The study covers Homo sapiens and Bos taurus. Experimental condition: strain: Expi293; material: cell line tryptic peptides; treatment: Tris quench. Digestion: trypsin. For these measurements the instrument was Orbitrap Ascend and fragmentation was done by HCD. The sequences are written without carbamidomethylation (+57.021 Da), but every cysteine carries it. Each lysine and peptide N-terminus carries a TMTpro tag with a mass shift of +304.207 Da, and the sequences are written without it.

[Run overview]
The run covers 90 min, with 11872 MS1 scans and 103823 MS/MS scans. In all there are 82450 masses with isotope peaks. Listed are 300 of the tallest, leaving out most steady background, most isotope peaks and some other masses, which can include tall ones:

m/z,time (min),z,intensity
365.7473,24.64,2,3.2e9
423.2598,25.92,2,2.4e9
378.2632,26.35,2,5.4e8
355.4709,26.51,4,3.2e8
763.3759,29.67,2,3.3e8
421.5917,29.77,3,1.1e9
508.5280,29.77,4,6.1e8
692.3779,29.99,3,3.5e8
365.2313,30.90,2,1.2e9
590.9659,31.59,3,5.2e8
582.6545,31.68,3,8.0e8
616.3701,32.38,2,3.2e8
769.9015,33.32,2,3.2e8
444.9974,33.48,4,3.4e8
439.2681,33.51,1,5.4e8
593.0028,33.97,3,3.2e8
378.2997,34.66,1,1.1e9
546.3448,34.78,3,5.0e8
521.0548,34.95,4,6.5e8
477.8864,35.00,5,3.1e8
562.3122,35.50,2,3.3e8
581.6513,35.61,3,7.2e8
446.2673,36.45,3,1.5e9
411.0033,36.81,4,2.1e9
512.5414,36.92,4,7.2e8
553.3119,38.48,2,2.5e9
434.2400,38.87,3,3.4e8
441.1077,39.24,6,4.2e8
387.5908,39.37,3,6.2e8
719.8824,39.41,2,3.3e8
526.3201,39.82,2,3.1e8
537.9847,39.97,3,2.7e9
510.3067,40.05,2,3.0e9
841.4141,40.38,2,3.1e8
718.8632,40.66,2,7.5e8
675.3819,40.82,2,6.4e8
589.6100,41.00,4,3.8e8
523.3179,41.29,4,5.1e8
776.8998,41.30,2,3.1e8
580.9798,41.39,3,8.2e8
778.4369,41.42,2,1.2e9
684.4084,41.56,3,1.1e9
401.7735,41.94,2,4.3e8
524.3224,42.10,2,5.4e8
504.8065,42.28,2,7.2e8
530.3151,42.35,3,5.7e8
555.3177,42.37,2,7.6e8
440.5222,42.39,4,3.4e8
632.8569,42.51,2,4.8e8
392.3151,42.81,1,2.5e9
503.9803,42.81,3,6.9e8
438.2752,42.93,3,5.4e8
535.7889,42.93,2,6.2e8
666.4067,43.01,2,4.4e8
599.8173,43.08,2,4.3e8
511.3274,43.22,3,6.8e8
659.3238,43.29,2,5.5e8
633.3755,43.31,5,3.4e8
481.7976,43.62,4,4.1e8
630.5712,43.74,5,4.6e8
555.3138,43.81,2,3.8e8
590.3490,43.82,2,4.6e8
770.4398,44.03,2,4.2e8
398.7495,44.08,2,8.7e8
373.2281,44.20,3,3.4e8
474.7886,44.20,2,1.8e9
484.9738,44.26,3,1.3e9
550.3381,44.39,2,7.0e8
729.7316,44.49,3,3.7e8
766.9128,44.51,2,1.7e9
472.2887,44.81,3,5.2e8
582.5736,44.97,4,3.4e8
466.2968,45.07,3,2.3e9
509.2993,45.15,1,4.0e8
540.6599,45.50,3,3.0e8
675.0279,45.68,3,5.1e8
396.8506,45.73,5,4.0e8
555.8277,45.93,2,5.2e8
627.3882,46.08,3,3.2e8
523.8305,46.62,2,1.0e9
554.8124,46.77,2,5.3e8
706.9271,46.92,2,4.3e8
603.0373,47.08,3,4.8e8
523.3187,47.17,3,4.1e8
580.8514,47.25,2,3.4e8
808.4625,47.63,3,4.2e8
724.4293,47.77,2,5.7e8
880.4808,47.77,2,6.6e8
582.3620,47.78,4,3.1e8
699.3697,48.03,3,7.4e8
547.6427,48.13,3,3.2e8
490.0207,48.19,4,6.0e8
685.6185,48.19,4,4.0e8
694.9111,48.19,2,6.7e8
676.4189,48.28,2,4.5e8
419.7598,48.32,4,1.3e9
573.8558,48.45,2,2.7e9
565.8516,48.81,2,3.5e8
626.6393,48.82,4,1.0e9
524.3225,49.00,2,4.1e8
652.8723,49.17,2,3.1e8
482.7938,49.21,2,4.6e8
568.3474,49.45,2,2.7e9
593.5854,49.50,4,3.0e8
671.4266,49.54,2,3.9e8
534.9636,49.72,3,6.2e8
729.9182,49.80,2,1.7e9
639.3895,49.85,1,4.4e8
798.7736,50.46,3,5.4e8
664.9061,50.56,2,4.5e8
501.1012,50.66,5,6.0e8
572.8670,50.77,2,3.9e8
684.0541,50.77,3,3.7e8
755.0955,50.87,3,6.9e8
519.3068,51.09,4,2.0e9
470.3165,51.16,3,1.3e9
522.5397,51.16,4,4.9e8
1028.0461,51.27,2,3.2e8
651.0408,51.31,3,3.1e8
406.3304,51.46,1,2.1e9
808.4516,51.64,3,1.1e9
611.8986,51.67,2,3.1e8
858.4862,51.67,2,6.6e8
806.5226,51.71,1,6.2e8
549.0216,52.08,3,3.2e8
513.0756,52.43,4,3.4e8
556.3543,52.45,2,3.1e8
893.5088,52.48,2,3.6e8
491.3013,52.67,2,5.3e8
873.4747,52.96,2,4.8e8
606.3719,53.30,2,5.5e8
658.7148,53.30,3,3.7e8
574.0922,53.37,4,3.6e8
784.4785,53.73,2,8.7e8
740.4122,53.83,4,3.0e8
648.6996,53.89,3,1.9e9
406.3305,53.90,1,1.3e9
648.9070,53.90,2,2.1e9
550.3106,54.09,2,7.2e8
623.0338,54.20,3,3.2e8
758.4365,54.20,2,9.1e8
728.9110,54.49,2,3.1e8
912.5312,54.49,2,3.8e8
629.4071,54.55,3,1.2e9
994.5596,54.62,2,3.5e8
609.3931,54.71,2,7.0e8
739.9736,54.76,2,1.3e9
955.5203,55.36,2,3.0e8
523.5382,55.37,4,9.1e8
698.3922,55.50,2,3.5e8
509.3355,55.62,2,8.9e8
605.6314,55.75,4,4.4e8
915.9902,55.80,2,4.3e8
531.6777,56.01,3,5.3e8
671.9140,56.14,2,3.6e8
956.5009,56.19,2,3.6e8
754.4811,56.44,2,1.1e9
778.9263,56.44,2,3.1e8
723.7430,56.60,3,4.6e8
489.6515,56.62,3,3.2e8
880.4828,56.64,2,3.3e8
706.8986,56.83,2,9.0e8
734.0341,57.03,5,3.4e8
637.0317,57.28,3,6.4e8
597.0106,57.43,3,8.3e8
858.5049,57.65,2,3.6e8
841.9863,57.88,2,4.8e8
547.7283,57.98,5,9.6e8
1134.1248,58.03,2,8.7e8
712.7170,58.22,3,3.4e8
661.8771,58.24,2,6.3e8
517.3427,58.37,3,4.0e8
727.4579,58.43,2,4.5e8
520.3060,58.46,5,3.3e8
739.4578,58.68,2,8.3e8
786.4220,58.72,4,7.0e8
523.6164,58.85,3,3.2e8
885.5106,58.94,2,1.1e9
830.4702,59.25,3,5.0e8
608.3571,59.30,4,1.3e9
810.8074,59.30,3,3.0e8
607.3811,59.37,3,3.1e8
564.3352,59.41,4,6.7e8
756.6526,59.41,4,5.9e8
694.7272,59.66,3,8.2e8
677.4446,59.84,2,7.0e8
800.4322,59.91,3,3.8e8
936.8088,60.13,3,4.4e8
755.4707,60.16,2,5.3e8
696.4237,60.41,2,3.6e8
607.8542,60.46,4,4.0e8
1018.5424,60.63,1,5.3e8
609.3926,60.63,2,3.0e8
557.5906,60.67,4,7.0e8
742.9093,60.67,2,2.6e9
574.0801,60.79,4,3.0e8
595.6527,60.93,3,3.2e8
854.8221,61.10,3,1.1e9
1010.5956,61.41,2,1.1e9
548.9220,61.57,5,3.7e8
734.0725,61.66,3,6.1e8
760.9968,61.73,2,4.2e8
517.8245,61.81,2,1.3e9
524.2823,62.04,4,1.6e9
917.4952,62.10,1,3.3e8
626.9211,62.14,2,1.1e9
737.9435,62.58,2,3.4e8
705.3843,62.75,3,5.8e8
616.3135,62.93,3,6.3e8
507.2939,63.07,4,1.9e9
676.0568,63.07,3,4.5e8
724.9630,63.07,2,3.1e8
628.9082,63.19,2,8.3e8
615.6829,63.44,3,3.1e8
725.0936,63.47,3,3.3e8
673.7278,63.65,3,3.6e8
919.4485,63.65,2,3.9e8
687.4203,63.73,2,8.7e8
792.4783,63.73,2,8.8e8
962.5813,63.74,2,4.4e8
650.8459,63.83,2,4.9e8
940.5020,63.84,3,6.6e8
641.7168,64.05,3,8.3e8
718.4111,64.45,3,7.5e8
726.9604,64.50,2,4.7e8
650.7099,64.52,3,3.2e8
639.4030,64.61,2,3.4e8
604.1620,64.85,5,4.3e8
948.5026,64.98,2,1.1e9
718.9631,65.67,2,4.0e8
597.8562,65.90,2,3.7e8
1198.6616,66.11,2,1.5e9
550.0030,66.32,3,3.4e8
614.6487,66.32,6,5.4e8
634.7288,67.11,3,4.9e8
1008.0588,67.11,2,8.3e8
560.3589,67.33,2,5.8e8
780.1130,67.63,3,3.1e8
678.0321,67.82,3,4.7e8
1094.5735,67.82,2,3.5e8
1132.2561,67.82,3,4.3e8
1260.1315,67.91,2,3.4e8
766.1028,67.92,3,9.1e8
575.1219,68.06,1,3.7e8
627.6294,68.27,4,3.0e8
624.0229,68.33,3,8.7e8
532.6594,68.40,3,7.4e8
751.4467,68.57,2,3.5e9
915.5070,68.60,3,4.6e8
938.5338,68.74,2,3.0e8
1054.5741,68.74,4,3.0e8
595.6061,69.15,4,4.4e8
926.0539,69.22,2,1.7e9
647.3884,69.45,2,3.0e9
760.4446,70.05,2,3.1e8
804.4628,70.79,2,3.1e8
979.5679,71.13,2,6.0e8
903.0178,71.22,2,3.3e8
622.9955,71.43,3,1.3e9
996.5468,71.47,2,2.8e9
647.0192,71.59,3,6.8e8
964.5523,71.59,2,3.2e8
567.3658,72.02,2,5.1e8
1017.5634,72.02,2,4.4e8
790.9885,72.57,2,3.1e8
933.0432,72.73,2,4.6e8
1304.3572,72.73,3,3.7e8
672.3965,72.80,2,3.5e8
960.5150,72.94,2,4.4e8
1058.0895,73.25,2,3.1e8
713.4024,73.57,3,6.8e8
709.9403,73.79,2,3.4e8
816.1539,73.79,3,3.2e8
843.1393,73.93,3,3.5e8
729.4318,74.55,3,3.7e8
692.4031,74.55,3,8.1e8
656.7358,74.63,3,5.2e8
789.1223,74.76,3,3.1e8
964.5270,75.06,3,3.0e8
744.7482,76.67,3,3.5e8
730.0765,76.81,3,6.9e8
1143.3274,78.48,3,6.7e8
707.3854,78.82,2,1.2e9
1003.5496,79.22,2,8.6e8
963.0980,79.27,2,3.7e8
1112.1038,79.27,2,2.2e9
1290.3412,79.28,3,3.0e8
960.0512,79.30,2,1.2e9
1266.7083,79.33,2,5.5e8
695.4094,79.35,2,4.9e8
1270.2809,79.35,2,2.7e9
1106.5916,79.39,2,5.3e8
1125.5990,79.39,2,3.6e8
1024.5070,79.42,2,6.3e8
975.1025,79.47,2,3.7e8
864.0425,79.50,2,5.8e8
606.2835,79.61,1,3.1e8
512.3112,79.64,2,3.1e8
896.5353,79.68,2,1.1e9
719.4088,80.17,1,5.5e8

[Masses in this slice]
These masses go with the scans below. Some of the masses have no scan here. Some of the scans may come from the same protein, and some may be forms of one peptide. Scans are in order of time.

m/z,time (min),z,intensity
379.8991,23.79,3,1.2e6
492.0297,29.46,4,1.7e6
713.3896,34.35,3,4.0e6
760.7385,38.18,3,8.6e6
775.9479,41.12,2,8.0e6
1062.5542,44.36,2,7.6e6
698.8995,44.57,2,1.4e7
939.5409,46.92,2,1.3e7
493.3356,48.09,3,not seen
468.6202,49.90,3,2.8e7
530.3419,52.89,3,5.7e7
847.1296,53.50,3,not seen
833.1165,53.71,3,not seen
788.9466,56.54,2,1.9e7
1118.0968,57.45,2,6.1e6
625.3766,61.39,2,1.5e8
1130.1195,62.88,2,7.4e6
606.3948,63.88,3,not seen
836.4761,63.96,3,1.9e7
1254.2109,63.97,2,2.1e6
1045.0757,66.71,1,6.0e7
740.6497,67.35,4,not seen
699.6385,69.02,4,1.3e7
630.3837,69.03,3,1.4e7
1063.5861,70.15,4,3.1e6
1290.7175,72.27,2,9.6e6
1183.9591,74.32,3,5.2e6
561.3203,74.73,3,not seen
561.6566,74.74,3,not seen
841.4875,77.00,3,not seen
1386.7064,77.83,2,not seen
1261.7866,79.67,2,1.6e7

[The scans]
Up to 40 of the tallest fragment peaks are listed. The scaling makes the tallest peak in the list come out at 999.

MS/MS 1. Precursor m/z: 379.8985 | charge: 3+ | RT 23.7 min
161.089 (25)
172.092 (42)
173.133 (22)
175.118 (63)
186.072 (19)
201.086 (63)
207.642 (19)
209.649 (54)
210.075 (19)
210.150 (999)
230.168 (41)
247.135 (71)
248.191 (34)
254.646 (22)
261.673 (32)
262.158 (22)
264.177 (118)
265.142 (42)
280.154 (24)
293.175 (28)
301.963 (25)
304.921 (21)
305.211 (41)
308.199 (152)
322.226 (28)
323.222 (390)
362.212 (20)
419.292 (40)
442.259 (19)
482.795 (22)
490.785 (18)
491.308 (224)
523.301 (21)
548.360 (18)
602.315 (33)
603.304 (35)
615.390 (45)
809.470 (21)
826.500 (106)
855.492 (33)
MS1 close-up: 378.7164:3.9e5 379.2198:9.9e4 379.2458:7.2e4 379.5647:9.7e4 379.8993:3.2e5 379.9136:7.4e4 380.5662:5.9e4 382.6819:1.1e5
Assigned peaks: no ion series assigned
Putative peptide: no reliable match

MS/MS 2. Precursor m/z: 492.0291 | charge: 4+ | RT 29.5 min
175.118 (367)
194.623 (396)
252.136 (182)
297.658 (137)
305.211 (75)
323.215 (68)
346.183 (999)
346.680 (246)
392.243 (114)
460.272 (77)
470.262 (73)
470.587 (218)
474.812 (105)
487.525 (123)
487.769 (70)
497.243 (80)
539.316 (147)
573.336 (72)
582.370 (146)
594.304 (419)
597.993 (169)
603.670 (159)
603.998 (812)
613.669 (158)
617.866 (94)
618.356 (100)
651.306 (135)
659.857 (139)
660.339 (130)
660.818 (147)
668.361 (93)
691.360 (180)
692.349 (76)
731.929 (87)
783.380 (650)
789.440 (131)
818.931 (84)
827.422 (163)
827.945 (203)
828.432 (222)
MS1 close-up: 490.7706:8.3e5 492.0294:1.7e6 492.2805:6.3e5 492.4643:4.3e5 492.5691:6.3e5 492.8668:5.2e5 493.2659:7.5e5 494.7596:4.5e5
Assigned peaks: 175.118 [y1 +R] | 194.623 [y3^2 +GR] | 252.136 [y4^2 +D] | 474.812 [b4^2] | 617.866 [b8^2] | 731.929 [b10^2 +LD] | 789.440 [b11^2 +D] | 487.525 [precursor-H2O^4] | 487.769 [precursor-NH3^4] | 305.211 [whole tag]
Putative peptide: KGPGAGSALDDGRR (0.90)
Source protein: AP-2 complex subunit alpha-1 (AP2A1, O95782)

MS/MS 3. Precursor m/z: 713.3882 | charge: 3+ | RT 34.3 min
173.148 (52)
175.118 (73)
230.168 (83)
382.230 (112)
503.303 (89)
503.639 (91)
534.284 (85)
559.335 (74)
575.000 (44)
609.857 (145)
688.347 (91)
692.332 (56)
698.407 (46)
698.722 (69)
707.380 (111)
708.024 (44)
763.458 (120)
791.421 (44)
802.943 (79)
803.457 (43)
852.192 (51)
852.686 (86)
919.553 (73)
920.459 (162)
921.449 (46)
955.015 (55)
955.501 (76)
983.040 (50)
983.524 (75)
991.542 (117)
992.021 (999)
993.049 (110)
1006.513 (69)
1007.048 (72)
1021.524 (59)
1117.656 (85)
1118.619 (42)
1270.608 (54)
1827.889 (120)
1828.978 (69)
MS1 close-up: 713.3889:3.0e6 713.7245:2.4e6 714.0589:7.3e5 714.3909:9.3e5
Assigned peaks: 175.118 [y1 +R] | 919.553 [y6] | 1117.656 [y8 +PT] | 559.335 [y8^2] | 609.857 [y9^2 +T] | 802.943 [y13^2] | 534.284 [b3 +GGD] | 791.421 [b6 +SIG] | 920.459 [b7 +E] | 1021.524 [b8 +T] | 707.380 [precursor-H2O^3]
Putative peptide: GGDSIGETPTPGASKR (0.90)
Source protein: Splicing factor 3B subunit 1 (SF3B1, O75533)

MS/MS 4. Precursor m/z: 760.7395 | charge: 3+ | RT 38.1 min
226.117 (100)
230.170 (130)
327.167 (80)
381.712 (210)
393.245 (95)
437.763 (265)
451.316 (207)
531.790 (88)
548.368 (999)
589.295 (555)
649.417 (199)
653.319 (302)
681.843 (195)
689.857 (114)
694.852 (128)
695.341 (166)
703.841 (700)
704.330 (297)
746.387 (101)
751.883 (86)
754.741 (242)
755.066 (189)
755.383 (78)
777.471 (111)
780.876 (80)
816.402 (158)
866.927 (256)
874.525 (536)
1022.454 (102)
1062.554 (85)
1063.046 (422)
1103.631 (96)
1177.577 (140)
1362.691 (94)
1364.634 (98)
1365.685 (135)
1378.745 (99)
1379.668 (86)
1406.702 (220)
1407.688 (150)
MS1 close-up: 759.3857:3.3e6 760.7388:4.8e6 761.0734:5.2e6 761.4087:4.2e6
Assigned peaks: 451.316 [y1 +K] | 548.368 [y2 +P] | 649.417 [y3 +T] | 777.471 [y5 +GA] | 874.525 [y6 +P] | 437.763 [y6^2] | 1103.631 [y8 +QT] | 381.712 [b3^2 +RWD] | 1062.554 [b6 +QTA] | 531.790 [b6^2] | 1177.577 [b7 +D] | 589.295 [b7^2] | 653.319 [b8^2 +Q] | 1406.702 [b9 +T] | 703.841 [b9^2] | 780.876 [b11^2 +PG] | 816.402 [b12^2 +A] | 866.927 [b13^2 +T] | 694.852 [b9-H2O^2] | 695.341 [b9-NH3^2] | 754.741 [precursor-H2O^3] | 755.066 [precursor-NH3^3] | 226.117 [int(PGA)]
Putative peptide: RWDQTADQTPGATPK (0.99)
Source protein: Splicing factor 3B subunit 1 (SF3B1, O75533)

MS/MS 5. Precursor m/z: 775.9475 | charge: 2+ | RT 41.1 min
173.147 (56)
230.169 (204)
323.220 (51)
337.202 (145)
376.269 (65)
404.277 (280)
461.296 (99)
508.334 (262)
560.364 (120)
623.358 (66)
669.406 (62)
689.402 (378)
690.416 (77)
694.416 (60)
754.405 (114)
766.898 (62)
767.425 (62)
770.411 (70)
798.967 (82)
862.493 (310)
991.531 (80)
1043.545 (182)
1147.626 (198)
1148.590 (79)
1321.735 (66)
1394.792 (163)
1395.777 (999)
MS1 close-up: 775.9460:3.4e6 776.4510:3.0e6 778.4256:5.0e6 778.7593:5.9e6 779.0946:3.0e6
Assigned peaks: 508.334 [y2 +GK] | 623.358 [y3 +D] | 694.416 [y4 +A] | 862.493 [y6 +PA] | 991.531 [y7 +E] | 1147.626 [y9 +GV] | 404.277 [b1 +V] | 461.296 [b2 +G] | 560.364 [b3 +V] | 689.402 [b4 +E] | 1043.545 [b8] | 767.425 [precursor-NH3^2]
Putative peptide: VGVEPAADGK (0.99)
Source protein: Large ribosomal subunit protein eL28 (RPL28, P46779)

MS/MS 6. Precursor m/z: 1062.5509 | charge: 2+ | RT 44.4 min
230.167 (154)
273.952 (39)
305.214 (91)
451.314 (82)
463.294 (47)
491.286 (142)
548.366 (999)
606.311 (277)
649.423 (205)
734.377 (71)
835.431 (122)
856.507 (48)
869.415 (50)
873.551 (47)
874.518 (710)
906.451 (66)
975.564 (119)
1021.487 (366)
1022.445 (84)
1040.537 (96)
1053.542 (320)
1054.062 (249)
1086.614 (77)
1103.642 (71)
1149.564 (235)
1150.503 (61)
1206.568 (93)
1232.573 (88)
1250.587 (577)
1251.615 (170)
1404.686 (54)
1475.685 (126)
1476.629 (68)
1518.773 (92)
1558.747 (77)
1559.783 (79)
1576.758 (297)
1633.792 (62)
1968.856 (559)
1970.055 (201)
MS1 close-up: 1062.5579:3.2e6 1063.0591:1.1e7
Against scan 4, the neutral mass is about 156.11 Da lighter. The peaks in common include that scan's y1, y2, y3, y6 and y8. Shifted by that mass: that scan's b6 to 906.451 (b5 here), b7 to 1021.487 (b6 here), b9 to 1250.587 (b8 here).
Assigned peaks: 451.314 [y1 +K] | 548.366 [y2 +P] | 649.423 [y3 +T] | 874.518 [y6 +PGA] | 975.564 [y7 +T] | 1103.642 [y8 +Q] | 1518.773 [y12] | 1633.792 [y13 +D] | 491.286 [b1 +W] | 606.311 [b2 +D] | 734.377 [b3 +Q] | 835.431 [b4 +T] | 906.451 [b5 +A] | 1021.487 [b6 +D] | 1149.564 [b7 +Q] | 1250.587 [b8 +T] | 1404.686 [b10 +PG] | 1475.685 [b11 +A] | 1576.758 [b12 +T] | 856.507 [y6-H2O] | 1086.614 [y8-NH3] | 1232.573 [b8-H2O] | 1558.747 [b12-H2O] | 463.294 [a1] | 1053.542 [precursor-H2O^2] | 1054.062 [precursor-NH3^2] | 305.214 [whole tag]
Putative peptide: WDQTADQTPGATPK (0.99)
Source protein: Splicing factor 3B subunit 1 (SF3B1, O75533)

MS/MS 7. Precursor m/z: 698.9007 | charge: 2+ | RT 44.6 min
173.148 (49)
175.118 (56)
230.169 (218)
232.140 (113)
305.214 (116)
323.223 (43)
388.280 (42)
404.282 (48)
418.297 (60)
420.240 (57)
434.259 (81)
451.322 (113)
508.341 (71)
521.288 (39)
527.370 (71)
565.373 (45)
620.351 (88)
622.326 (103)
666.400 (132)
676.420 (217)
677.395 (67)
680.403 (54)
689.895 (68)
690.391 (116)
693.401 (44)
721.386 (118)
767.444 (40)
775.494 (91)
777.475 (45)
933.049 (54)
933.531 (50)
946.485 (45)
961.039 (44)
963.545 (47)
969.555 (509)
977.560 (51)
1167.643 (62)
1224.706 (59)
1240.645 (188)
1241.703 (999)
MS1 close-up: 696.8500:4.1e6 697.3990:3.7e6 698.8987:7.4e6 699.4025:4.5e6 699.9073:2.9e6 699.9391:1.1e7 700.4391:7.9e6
Assigned peaks: 451.322 [y1 +K] | 508.341 [y2 +G] | 676.420 [y4 +PA] | 777.475 [y5 +T] | 963.545 [y6 +W] | 434.259 [b1 +E] | 721.386 [b3 +WT] | 946.485 [b6 +PAG] | 693.401 [a3] | 689.895 [precursor-H2O^2] | 690.391 [precursor-NH3^2] | 305.214 [whole tag]
Putative peptide: EWTPAGK (0.95)
Source protein: AP-3 complex subunit beta-1 (AP3B1, O00203)

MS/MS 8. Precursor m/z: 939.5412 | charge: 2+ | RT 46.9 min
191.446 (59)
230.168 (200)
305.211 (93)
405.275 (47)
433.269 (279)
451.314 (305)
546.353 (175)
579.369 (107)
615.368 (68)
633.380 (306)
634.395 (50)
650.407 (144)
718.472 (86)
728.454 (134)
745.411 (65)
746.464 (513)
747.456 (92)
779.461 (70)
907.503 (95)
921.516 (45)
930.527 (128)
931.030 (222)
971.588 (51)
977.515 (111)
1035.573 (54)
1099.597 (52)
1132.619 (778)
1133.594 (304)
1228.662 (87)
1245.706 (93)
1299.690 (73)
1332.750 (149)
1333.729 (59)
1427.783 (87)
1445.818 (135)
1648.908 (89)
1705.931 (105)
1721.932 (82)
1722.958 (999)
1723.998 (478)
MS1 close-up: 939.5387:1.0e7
Assigned peaks: 451.314 [y1 +K] | 579.369 [y2 +Q] | 650.407 [y3 +A] | 779.461 [y4 +E] | 907.503 [y5 +Q] | 1035.573 [y6 +Q] | 1132.619 [y7 +P] | 1245.706 [y8 +L] | 1332.750 [y9 +S] | 1445.818 [y10 +L] | 433.269 [b1 +Q] | 546.353 [b2 +L] | 633.380 [b3 +S] | 746.464 [b4 +L] | 971.588 [b6 +PQ] | 1228.662 [b8 +QE] | 1299.690 [b9 +A] | 1427.783 [b10 +Q] | 615.368 [b3-H2O] | 728.454 [b4-H2O] | 405.275 [a1] | 718.472 [a4] | 930.527 [precursor-H2O^2] | 931.030 [precursor-NH3^2] | 305.211 [whole tag]
Putative peptide: QLSLPQQEAQK (0.99)
Source protein: AP-2 complex subunit alpha-1 (AP2A1, O95782)

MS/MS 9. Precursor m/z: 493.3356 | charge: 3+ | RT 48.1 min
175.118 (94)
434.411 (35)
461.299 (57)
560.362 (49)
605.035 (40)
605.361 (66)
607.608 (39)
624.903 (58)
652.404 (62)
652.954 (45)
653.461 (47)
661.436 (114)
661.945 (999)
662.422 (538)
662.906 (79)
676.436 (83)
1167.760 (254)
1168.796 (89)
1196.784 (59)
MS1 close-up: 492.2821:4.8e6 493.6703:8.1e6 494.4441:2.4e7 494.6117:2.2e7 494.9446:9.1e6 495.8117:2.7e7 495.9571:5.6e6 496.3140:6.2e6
Assigned peaks: 175.118 [y1 +R] | 461.299 [b2 +GV] | 560.362 [b3 +V]
Putative peptide: GVVVVIKR (0.90)
Source protein: Large ribosomal subunit protein eL28 (RPL28, P46779)

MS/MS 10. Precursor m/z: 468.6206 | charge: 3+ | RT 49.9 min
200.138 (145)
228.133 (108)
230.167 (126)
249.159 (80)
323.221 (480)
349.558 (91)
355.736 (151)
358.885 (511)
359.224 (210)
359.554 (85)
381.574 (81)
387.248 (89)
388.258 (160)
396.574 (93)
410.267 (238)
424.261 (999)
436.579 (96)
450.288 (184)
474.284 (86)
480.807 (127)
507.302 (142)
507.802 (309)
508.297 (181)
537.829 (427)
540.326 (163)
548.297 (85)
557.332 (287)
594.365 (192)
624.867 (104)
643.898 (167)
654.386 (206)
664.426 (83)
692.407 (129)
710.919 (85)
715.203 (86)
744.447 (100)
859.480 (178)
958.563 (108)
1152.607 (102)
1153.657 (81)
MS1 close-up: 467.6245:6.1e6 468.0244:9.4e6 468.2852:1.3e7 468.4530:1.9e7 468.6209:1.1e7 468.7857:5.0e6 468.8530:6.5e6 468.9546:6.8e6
Assigned peaks: no ion series assigned
Putative peptide: no reliable match

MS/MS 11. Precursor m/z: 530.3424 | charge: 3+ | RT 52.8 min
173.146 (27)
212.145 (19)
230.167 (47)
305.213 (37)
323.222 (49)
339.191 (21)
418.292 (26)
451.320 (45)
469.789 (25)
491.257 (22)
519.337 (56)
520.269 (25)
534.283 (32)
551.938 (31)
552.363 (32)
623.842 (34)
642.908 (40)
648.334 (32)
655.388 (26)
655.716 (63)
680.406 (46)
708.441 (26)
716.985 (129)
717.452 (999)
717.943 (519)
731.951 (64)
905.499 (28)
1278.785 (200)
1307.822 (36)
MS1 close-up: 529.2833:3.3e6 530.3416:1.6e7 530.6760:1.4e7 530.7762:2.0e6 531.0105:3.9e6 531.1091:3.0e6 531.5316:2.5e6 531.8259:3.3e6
Assigned peaks: 451.320 [y1 +K] | 552.363 [y2 +T] | 323.222 [b3^2 +LAR] | 519.337 [b6^2 +HRV] | 305.213 [whole tag]
Putative peptide: LARHRVTK (0.80); else other (0.20)
Source protein: Serine/threonine-protein kinase SIK1 (SIK1, P57059), if the peptide is right

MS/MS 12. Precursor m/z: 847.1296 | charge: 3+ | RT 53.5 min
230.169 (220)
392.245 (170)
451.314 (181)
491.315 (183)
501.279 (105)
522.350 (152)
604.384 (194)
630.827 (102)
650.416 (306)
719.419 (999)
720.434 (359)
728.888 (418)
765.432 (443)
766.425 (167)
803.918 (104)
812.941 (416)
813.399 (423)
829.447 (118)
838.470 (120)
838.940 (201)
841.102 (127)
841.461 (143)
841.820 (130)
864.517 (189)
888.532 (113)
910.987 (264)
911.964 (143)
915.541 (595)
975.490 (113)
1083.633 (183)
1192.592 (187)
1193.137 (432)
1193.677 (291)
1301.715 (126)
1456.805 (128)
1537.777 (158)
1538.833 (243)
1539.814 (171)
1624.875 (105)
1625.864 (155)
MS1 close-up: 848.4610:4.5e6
Assigned peaks: 451.314 [y1 +K] | 522.350 [y2 +A] | 650.416 [y4 +GA] | 765.432 [y5 +D] | 864.517 [y6 +V] | 501.279 [y7^2 +H] | 630.827 [y10^2 +GDS] | 728.888 [y12^2 +PV] | 1624.875 [y14 +PA] | 812.941 [y14^2] | 910.987 [y16^2 +PV] | 392.245 [b1 +S] | 491.315 [b2 +V] | 719.419 [b4 +ID] | 915.541 [b6 +PV] | 1083.633 [b8 +PA] | 1538.833 [b13] | 803.918 [y14-H2O^2] | 829.447 [b14-H2O^2] | 841.461 [precursor-NH3^3]
Putative peptide: SVIDPVPAPVGDSHVDGAAK (0.99)
Source protein: Serine/threonine-protein kinase PAK 2 (PAK2, Q13177)

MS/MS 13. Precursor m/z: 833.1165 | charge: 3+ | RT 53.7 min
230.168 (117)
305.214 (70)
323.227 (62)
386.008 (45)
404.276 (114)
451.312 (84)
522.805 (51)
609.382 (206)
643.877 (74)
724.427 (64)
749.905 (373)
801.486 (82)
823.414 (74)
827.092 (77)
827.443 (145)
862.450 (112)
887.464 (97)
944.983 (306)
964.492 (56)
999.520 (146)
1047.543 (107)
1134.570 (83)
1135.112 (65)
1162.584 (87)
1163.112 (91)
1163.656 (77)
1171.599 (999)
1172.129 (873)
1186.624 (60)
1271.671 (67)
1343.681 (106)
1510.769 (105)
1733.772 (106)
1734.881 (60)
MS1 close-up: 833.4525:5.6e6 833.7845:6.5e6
Assigned peaks: 451.312 [y1 +K] | 609.382 [y3 +GT] | 724.427 [y4 +D] | 999.520 [y6 +FQ] | 1510.769 [y11] | 862.450 [y13^2 +GR] | 1047.543 [y16^2 +IQE] | 404.276 [b1 +V] | 522.805 [b7^2] | 643.877 [b9^2 +EL] | 749.905 [b11^2 +PD] | 887.464 [b13^2 +FQ] | 944.983 [b14^2 +D] | 964.492 [b15-H2O^2] | 827.443 [precursor-NH3^3] | 305.214 [whole tag]
Putative peptide: VIQEGRGELPDFQDGTK (0.99)
Source protein: AH receptor-interacting protein (AIP, O00170)

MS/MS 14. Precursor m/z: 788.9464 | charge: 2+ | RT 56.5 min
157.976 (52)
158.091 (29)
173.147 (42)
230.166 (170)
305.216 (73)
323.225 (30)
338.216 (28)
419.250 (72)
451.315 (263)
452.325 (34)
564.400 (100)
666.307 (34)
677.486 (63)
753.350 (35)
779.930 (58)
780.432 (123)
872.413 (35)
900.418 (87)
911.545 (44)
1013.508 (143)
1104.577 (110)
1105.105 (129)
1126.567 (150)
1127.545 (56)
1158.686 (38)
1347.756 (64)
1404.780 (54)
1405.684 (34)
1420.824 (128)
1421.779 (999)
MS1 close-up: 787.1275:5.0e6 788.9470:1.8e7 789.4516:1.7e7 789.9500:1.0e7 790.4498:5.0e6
Assigned peaks: 451.315 [y1 +K] | 564.400 [y2 +I] | 677.486 [y3 +L] | 419.250 [b1 +N] | 666.307 [b3 +CS] | 753.350 [b4 +S] | 900.418 [b5 +F] | 1013.508 [b6 +L] | 1126.567 [b7 +I] | 872.413 [a5] | 779.930 [precursor-H2O^2] | 780.432 [precursor-NH3^2]
Putative peptide: NCSSFLIK (0.99)
Source protein: Large ribosomal subunit protein eL28 (RPL28, P46779)

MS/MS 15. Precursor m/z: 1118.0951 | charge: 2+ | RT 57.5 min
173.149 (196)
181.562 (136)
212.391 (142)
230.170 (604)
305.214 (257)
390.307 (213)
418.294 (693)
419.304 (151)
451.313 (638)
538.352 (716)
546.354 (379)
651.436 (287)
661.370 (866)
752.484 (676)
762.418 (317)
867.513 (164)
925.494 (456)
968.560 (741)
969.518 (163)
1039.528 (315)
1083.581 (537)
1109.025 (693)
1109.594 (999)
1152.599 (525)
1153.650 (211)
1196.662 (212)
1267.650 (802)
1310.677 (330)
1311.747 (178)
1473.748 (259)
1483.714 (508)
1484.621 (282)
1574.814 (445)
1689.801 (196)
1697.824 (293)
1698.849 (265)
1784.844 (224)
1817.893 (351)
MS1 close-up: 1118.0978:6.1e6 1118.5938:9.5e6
Assigned peaks: 451.313 [y1 +K] | 538.352 [y2 +S] | 651.436 [y3 +I] | 752.484 [y4 +T] | 867.513 [y5 +D] | 968.560 [y6 +T] | 1083.581 [y7 +D] | 1196.662 [y8 +L] | 1473.748 [y10 +YN] | 1574.814 [y11 +T] | 1817.893 [y13 +QD] | 418.294 [b1 +L] | 546.354 [b2 +Q] | 661.370 [b3 +D] | 762.418 [b4 +T] | 925.494 [b5 +Y] | 1039.528 [b6 +N] | 1152.599 [b7 +L] | 1267.650 [b8 +D] | 1483.714 [b10 +TD] | 1697.824 [b12 +TI] | 1784.844 [b13 +S] | 390.307 [a1] | 1109.594 [precursor-NH3^2] | 305.214 [whole tag]
Putative peptide: LQDTYNLDTDTISK (0.99)
Source protein: Prolyl 4-hydroxylase subunit alpha-1 (P4HA1, P13674)

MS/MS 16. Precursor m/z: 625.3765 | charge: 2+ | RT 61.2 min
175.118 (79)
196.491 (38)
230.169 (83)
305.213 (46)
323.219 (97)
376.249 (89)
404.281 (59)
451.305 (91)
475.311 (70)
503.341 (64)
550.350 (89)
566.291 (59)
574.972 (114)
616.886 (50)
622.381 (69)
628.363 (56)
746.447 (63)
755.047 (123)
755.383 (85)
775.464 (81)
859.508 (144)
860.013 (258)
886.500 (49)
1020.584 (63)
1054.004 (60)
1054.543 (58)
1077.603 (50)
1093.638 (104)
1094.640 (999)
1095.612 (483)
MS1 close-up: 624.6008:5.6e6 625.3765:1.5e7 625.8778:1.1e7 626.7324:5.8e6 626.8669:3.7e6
Assigned peaks: no ion series assigned
Putative peptide: unknown

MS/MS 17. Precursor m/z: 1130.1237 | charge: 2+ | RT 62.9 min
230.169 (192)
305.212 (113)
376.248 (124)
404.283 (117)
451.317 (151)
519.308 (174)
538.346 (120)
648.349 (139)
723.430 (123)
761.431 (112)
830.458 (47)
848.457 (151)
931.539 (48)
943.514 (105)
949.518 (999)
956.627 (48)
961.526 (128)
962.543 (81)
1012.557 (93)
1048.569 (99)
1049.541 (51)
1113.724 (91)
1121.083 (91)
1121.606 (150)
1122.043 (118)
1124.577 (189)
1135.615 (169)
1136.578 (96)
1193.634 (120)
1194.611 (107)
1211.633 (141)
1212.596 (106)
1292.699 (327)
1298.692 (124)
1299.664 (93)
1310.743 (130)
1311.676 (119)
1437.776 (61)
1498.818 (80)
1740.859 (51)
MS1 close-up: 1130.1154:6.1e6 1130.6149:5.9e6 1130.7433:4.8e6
Assigned peaks: 451.317 [y1 +K] | 538.346 [y2 +S] | 723.430 [y4 +GQ] | 949.518 [y6 +PE] | 1048.569 [y7 +V] | 1135.615 [y8 +S] | 1298.692 [y9 +Y] | 1498.818 [y11 +SL] | 404.283 [b1 +V] | 519.308 [b2 +D] | 648.349 [b3 +E] | 761.431 [b4 +L] | 848.457 [b5 +S] | 1211.633 [b8 +LYS] | 830.458 [b5-H2O] | 1193.634 [b8-H2O] | 1292.699 [b9-H2O] | 1121.606 [precursor-NH3^2] | 305.212 [whole tag]
Putative peptide: VDELSLYSVPEGQSK (0.90)
Source protein: MICOS complex subunit MIC26 (APOO, Q9BUR5)

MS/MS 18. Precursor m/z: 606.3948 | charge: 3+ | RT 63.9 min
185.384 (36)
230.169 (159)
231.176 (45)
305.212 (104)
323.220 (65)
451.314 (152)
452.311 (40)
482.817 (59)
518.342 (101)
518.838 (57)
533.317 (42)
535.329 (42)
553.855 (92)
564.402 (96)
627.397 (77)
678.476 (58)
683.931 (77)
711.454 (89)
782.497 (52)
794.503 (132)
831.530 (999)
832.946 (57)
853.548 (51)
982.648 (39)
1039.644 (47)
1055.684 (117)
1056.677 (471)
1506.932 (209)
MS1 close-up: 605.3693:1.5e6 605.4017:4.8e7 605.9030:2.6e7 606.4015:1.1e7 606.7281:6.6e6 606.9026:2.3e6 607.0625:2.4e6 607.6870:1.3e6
Assigned peaks: 451.314 [y1 +K] | 564.402 [y2 +L] | 711.454 [y3 +F] | 782.497 [y4 +A] | 853.548 [y5 +A] | 482.817 [b4^2] | 518.342 [b5^2 +A] | 553.855 [b6^2 +A] | 627.397 [b7^2 +F] | 683.931 [b8^2 +L] | 305.212 [whole tag]
Putative peptide: GKGLAAFLK (0.99)
Source protein: Splicing factor 3B subunit 1 (SF3B1, O75533)

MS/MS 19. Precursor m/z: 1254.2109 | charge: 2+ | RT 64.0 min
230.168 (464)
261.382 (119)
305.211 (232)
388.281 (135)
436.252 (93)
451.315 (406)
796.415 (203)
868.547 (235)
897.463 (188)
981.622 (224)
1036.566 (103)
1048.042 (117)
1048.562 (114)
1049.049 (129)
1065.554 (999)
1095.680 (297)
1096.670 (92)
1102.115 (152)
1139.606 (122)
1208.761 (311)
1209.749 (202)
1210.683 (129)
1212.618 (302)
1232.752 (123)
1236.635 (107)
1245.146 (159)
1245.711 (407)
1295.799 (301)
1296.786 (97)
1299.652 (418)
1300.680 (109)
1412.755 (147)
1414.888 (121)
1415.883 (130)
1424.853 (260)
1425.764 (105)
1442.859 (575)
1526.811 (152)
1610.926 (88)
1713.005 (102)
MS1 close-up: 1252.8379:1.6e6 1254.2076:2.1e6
Assigned peaks: 451.315 [y1 +K] | 796.415 [y4 +GCQ] | 897.463 [y5 +T] | 1065.554 [y7 +PA] | 1212.618 [y8 +F] | 1299.652 [y9 +S] | 1412.755 [y10 +I] | 1526.811 [y11 +N] | 1036.566 [y13^2 +KL] | 436.252 [b1 +M] | 868.547 [b2 +K] | 981.622 [b3 +L] | 1095.680 [b4 +N] | 1208.761 [b5 +I] | 1295.799 [b6 +S] | 1442.859 [b7 +F] | 1610.926 [b9 +PA] | 1048.562 [y7-NH3] | 1424.853 [b7-H2O] | 1245.711 [precursor-NH3^2] | 305.211 [whole tag]
Putative peptide: MKLNISFPATGCQK (0.99)
Source protein: Small ribosomal subunit protein eS6 (RPS6, P62753)

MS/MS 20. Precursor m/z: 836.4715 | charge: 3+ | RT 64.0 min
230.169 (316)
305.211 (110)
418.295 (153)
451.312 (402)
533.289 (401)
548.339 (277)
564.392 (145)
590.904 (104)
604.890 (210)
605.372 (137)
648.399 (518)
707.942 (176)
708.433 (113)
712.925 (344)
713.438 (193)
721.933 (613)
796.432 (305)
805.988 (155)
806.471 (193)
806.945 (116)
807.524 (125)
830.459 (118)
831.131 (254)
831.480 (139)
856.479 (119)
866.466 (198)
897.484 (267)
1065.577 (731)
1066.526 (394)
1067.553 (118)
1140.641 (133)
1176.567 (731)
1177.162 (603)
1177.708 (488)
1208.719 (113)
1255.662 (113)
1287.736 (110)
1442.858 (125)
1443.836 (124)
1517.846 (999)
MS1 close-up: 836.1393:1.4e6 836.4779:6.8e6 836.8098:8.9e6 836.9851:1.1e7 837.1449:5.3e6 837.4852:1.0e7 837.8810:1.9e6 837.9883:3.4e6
Same neutral mass as scan 19, at another charge and at about the same time. Recurring here: scan 19's b7, y1, y4 and y7.
Assigned peaks: 451.312 [y1 +K] | 796.432 [y4 +GCQ] | 897.484 [y5 +T] | 1065.577 [y7 +PA] | 533.289 [y7^2] | 548.339 [b4^2] | 604.890 [b5^2 +I] | 648.399 [b6^2 +S] | 1442.858 [b7 +F] | 721.933 [b7^2] | 805.988 [b9^2 +PA] | 712.925 [b7-H2O^2] | 713.438 [b7-NH3^2]
Putative peptide: MKLNISFPATGCQK (0.99)
Source protein: Small ribosomal subunit protein eS6 (RPS6, P62753)

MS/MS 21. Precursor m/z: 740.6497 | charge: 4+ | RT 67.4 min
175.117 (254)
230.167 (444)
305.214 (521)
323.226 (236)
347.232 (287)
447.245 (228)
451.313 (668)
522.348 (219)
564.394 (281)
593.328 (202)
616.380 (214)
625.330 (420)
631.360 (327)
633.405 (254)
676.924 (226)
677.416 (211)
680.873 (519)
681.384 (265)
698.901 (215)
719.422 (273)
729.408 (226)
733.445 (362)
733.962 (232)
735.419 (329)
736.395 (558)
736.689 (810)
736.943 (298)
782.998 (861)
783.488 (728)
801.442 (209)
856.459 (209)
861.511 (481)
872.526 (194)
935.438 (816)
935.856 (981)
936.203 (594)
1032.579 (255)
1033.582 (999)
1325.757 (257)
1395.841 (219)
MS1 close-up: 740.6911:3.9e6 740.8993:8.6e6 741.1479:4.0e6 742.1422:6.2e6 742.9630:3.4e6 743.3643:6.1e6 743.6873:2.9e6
Assigned peaks: 175.117 [y1 +R] | 735.419 [y9^2] | 447.245 [b5^2] | 625.330 [b9^2] | 736.395 [precursor-NH3^4] | 305.214 [whole tag]
Putative peptide: RMATEVAADALGEEWKGYVVR (0.60); else other (0.40)
Source protein: Small ribosomal subunit protein eS6 (RPS6, P62753), if the peptide is right

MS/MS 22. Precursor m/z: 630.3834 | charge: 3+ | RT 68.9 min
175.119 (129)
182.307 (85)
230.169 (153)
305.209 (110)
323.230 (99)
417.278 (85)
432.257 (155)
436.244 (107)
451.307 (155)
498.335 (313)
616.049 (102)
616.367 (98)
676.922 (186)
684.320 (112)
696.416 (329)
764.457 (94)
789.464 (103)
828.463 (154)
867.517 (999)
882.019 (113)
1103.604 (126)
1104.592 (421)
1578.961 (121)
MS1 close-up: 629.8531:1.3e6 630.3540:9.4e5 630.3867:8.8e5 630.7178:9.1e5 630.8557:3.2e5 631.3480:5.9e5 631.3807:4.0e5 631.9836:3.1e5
Assigned peaks: 175.119 [y1 +R] | 498.335 [y4 +LLP] | 676.922 [y9^2] | 696.416 [b7^2]
Putative peptide: MTPPIKDLLPR (0.90)
Source protein: Splicing factor 3B subunit 1 (SF3B1, O75533)

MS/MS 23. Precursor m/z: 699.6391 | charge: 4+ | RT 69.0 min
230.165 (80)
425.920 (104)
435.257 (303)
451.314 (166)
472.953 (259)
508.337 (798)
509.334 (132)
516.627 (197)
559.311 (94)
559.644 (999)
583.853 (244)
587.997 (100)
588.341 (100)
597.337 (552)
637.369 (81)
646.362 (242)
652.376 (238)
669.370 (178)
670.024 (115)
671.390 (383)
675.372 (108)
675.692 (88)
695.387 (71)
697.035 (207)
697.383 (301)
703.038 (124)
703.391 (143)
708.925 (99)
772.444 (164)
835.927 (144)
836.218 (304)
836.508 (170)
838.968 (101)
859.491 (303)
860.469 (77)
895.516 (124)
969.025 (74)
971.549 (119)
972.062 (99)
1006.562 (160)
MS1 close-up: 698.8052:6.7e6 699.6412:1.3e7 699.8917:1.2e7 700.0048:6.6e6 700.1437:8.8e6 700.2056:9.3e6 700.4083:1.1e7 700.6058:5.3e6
Assigned peaks: 451.314 [y1 +K] | 508.337 [y2 +G] | 671.390 [y3 +Y] | 772.444 [y4 +T] | 859.491 [y5 +S] | 1006.562 [y6 +F] | 583.853 [b5^2] | 652.376 [b6^2 +H] | 435.257 [b6^3] | 708.925 [b7^2 +I] | 472.953 [b7^3] | 516.627 [b8^3 +M] | 838.968 [b9^2 +E] | 559.644 [b9^3] | 895.516 [b10^2 +I] | 597.337 [b10^3] | 969.025 [b11^2 +F] | 646.362 [b11^3] | 675.372 [b12^3 +S] | 695.387 [precursor-NH3^4]
Putative peptide: NVTKDHIMEIFSTYGK (0.99)
Source protein: RNA-binding protein with serine-rich domain 1 (RNPS1, Q15287)

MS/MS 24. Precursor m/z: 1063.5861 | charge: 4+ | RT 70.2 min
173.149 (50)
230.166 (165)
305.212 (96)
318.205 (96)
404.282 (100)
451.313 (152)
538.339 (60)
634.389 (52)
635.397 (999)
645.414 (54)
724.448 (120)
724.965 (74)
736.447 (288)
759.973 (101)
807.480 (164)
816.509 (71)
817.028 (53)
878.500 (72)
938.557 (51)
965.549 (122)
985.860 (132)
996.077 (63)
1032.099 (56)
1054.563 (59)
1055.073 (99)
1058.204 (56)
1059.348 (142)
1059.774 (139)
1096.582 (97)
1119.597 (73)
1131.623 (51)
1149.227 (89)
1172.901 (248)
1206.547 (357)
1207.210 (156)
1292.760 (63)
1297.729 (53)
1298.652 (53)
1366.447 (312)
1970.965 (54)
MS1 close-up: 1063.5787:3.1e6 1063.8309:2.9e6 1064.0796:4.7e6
Assigned peaks: 451.313 [y1 +K] | 538.339 [y2 +S] | 635.397 [y3 +P] | 318.205 [y3^2] | 736.447 [y4 +T] | 807.480 [y5 +A] | 965.549 [y7 +SA] | 404.282 [b1 +V] | 645.414 [b3 +LQ] | 724.448 [b7^2] | 759.973 [b8^2 +A] | 816.509 [b9^2 +I] | 938.557 [b11^2 +ED] | 996.077 [b12^2 +D] | 1059.348 [precursor-NH3^4] | 305.212 [whole tag]
Putative peptide: VLQQKLEAIEDDSVKETDSSSASAATPSK (0.90)
Source protein: Ubiquitin carboxyl-terminal hydrolase 14 (USP14, P54578)

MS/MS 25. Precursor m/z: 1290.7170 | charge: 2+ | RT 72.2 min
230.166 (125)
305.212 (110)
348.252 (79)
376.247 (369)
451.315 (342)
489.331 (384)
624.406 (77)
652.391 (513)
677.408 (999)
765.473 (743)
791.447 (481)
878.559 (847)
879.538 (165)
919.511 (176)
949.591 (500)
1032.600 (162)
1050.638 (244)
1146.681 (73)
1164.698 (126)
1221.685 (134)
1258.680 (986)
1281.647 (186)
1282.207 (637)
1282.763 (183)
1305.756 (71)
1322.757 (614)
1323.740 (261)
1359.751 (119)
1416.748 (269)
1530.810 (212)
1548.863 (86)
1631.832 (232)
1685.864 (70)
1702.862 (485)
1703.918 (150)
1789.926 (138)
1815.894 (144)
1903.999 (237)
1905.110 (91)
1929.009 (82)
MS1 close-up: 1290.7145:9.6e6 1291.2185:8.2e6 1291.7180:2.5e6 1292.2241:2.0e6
Assigned peaks: 451.315 [y1 +K] | 677.408 [y3 +PE] | 791.447 [y4 +N] | 919.511 [y5 +Q] | 1032.600 [y6 +L] | 1258.680 [y8 +PE] | 1359.751 [y9 +T] | 1416.748 [y10 +G] | 1530.810 [y11 +N] | 1631.832 [y12 +T] | 1702.862 [y13 +A] | 1929.009 [y15 +LI] | 376.247 [b1 +A] | 489.331 [b2 +L] | 652.391 [b3 +Y] | 765.473 [b4 +L] | 878.559 [b5 +I] | 949.591 [b6 +A] | 1050.638 [b7 +T] | 1164.698 [b8 +N] | 1221.685 [b9 +G] | 1322.757 [b10 +T] | 1548.863 [b12 +PE] | 1903.999 [b15 +LQN] | 1685.864 [y13-NH3] | 1146.681 [b8-H2O] | 348.252 [a1] | 624.406 [a3] | 1282.207 [precursor-NH3^2] | 305.212 [whole tag]
Putative peptide: ALYLIATNGTPELQNPEK (0.99)
Source protein: Serine/threonine-protein kinase PAK 2 (PAK2, Q13177) (or a close relative)

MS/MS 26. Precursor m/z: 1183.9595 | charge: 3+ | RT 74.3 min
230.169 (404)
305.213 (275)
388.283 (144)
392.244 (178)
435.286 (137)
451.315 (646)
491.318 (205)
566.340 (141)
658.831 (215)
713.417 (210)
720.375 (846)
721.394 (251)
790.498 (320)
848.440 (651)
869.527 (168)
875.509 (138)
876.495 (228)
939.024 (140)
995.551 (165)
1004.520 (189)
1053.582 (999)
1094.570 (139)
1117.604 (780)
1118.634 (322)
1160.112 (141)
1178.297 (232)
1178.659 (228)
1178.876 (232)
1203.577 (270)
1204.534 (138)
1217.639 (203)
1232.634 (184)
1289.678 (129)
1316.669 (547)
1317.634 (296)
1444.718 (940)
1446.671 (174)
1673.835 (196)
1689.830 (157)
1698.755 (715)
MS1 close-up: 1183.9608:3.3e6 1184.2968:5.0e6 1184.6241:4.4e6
Assigned peaks: 451.315 [y1 +K] | 566.340 [y2 +D] | 713.417 [y3 +F] | 1004.520 [y5 +QY] | 1117.604 [y6 +I] | 1232.634 [y7 +D] | 1444.718 [y9 +PD] | 939.024 [y10^2 +K] | 995.551 [y11^2 +L] | 392.244 [b1 +S] | 491.318 [b2 +V] | 720.375 [b4 +ND] | 848.440 [b5 +Q] | 1203.577 [b9] | 1316.669 [b10 +L] | 1673.835 [b13 +PFL] | 1053.582 [b14^2 +K] | 1178.297 [precursor-NH3^3] | 305.213 [whole tag]
Putative peptide: SVNDQPSGNLPFLKPDDIQYFDK (0.99)
Source protein: Splicing factor 3B subunit 1 (SF3B1, O75533)

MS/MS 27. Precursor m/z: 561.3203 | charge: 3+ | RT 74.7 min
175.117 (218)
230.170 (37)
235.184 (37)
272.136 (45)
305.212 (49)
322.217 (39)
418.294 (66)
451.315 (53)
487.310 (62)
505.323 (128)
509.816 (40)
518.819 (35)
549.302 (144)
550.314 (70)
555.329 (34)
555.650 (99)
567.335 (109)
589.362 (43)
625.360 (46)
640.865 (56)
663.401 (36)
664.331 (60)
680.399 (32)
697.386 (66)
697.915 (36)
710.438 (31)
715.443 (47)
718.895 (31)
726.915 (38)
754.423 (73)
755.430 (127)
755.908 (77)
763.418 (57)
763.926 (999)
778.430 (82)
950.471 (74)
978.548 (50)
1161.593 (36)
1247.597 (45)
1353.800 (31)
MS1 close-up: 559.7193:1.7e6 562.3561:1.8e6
Assigned peaks: 175.117 [y1 +R] | 549.302 [y4 +FLN] | 664.331 [y5 +D] | 418.294 [b1 +L] | 505.323 [b2 +S] | 509.816 [b6^2] | 567.335 [b7^2 +D] | 640.865 [b8^2 +F] | 754.423 [b10^2 +LN] | 272.136 [y2-NH3] | 950.471 [y7-NH3] | 487.310 [b2-H2O] | 555.650 [precursor-NH3^3] | 305.212 [whole tag]
Putative peptide: LSPIFRDFLNR (0.99)
Source protein: Serine/threonine-protein kinase PAK 2 (PAK2, Q13177)

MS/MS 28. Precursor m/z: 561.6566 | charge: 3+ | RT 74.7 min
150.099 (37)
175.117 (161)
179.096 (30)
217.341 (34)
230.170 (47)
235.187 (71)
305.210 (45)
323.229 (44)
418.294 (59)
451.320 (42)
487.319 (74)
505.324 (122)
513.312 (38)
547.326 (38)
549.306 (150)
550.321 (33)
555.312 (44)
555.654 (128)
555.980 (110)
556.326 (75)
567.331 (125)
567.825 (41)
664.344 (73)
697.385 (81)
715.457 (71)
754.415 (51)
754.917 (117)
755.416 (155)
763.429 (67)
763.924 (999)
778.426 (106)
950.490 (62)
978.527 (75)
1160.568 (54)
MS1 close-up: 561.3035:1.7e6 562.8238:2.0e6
Assigned peaks: 175.117 [y1 +R] | 549.306 [y4 +FLN] | 664.344 [y5 +D] | 418.294 [b1 +L] | 505.324 [b2 +S] | 715.457 [b4 +PI] | 567.331 [b7^2 +FRD] | 754.415 [b10^2 +FLN] | 950.490 [y7-NH3] | 487.319 [b2-H2O] | 555.312 [precursor-H2O^3] | 555.654 [precursor-NH3^3] | 305.210 [whole tag] | 754.917 [b10^2 13C] | 755.416 [b10^2 13C2]
Putative peptide: LSPIFRDFLNR isolated at M+1 (0.99)
Source protein: Serine/threonine-protein kinase PAK 2 (PAK2, Q13177)

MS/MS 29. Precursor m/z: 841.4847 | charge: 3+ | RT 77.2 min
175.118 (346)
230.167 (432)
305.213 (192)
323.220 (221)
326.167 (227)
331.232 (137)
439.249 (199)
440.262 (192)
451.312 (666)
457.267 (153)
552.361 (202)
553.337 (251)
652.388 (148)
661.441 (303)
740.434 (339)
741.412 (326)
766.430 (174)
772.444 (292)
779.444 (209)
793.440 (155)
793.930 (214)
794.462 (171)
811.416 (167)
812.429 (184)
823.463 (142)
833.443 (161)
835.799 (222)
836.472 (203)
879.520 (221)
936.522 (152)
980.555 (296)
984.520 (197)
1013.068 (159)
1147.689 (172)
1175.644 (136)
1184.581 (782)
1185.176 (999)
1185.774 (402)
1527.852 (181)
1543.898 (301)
Assigned peaks: no ion series assigned
Putative peptide: unknown

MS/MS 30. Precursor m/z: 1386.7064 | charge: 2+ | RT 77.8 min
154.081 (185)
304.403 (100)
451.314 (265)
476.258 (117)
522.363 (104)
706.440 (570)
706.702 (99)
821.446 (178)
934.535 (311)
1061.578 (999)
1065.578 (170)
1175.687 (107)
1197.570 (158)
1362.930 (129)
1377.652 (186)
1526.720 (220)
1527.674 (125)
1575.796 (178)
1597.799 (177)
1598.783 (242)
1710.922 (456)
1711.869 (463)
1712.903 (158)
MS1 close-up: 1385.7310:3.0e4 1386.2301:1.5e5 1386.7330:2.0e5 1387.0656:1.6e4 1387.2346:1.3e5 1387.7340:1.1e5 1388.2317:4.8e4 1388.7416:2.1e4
Assigned peaks: 451.314 [y1 +K] | 522.363 [y2 +A] | 706.440 [y4 +PS] | 1061.578 [y7 +PEE] | 1575.796 [y13] | 821.446 [b5] | 934.535 [b6 +L] | 1065.578 [b7 +M] | 1526.720 [b12] | 1597.799 [b13 +A]
Putative peptide: NGMTLLMMGSADALPEEPSAK isolated at M+1 (0.99)
Source protein: Ubiquitin carboxyl-terminal hydrolase 14 (USP14, P54578)

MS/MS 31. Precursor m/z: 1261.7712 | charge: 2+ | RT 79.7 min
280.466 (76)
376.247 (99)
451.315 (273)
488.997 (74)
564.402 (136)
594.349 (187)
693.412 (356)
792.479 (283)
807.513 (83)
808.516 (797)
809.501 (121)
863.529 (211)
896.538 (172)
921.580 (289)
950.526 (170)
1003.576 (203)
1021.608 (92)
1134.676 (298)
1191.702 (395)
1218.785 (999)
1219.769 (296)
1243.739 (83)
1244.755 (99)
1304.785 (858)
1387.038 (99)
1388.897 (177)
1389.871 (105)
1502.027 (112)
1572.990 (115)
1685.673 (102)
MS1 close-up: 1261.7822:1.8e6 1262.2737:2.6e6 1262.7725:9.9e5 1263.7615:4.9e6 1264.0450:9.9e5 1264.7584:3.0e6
Assigned peaks: 451.315 [y1 +K] | 564.402 [y2 +L] | 808.516 [y4 +PF] | 1218.785 [y8] | 1388.897 [y10 +GI] | 1572.990 [y12 +AL] | 376.247 [b1 +A] | 594.349 [b3 +FA] | 693.412 [b4 +V] | 792.479 [b5 +V] | 863.529 [b6 +A] | 1021.608 [b8 +SA] | 1134.676 [b9 +L] | 1191.702 [b10 +G] | 1304.785 [b11 +I] | 1003.576 [b8-H2O]
Putative peptide: AFAVVASALGIPSLLPFLK (0.99)
Source protein: Splicing factor 3B subunit 1 (SF3B1, O75533)

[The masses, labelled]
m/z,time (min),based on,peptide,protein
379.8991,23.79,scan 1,unknown,-
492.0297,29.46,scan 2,KGPGAGSALDDGRR,AP2A1
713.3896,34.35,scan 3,GGDSIGETPTPGASKR,SF3B1
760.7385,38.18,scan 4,RWDQTADQTPGATPK,SF3B1
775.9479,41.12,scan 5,VGVEPAADGK,RPL28
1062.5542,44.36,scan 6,WDQTADQTPGATPK,SF3B1
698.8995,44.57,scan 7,EWTPAGK,AP3B1
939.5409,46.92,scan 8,QLSLPQQEAQK,AP2A1
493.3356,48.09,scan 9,GVVVVIKR,RPL28
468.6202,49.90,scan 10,unknown,-
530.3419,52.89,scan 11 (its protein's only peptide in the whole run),LARHRVTK (uncertain),"SIK1, if the peptide is right (rests on one peptide)"
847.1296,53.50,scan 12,SVIDPVPAPVGDSHVDGAAK,PAK2
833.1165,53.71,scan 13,VIQEGRGELPDFQDGTK,AIP
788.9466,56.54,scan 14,NCSSFLIK,RPL28
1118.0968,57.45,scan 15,LQDTYNLDTDTISK,P4HA1
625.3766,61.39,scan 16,unknown,-
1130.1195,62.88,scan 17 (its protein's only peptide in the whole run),VDELSLYSVPEGQSK,APOO (rests on one peptide)
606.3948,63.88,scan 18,GKGLAAFLK,SF3B1
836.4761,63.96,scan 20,MKLNISFPATGCQK,RPS6
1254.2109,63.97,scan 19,MKLNISFPATGCQK,RPS6
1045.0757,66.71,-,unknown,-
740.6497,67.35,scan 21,RMATEVAADALGEEWKGYVVR (uncertain),"RPS6, if the peptide is right"
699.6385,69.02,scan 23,NVTKDHIMEIFSTYGK,RNPS1
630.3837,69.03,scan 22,MTPPIKDLLPR,SF3B1
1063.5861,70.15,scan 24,VLQQKLEAIEDDSVKETDSSSASAATPSK,USP14
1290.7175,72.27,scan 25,ALYLIATNGTPELQNPEK,PAK2 (or a close relative)
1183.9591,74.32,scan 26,SVNDQPSGNLPFLKPDDIQYFDK,SF3B1
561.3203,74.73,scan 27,LSPIFRDFLNR,PAK2
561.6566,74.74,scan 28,LSPIFRDFLNR isolated at M+1,PAK2
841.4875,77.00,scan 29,unknown,-
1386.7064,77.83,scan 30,NGMTLLMMGSADALPEEPSAK isolated at M+1,USP14
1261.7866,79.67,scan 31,AFAVVASALGIPSLLPFLK,SF3B1

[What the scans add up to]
- Scans 2 and 8: 2 peptides of AP-2 complex subunit alpha-1 (AP2A1, O95782). These scans cover residues 620-633 and 881-891 of its 977 residues.
- Scans 3, 4, 6, 18, 22, 26 and 31: 7 peptides of Splicing factor 3B subunit 1 (SF3B1, O75533). These scans cover residues 199-213, 319-334, 455-477, 631-649, 740-748 and 1009-1019 of its 1304 residues.
- Scans 5, 9 and 14: 3 peptides of Large ribosomal subunit protein eL28 (RPL28, P46779). These scans cover residues 12-19 and 49-66 of its 137 residues.
- Scans 12, 25, 27 and 28: 3 peptides of Serine/threonine-protein kinase PAK 2 (PAK2, Q13177). These scans cover residues 197-216 and 451-479 of its 524 residues. 1 of the peptides could also come from a close relative.
- Scans 24 and 30: 2 peptides of Ubiquitin carboxyl-terminal hydrolase 14 (USP14, P54578). These scans cover residues 65-85 and 210-238 of its 494 residues.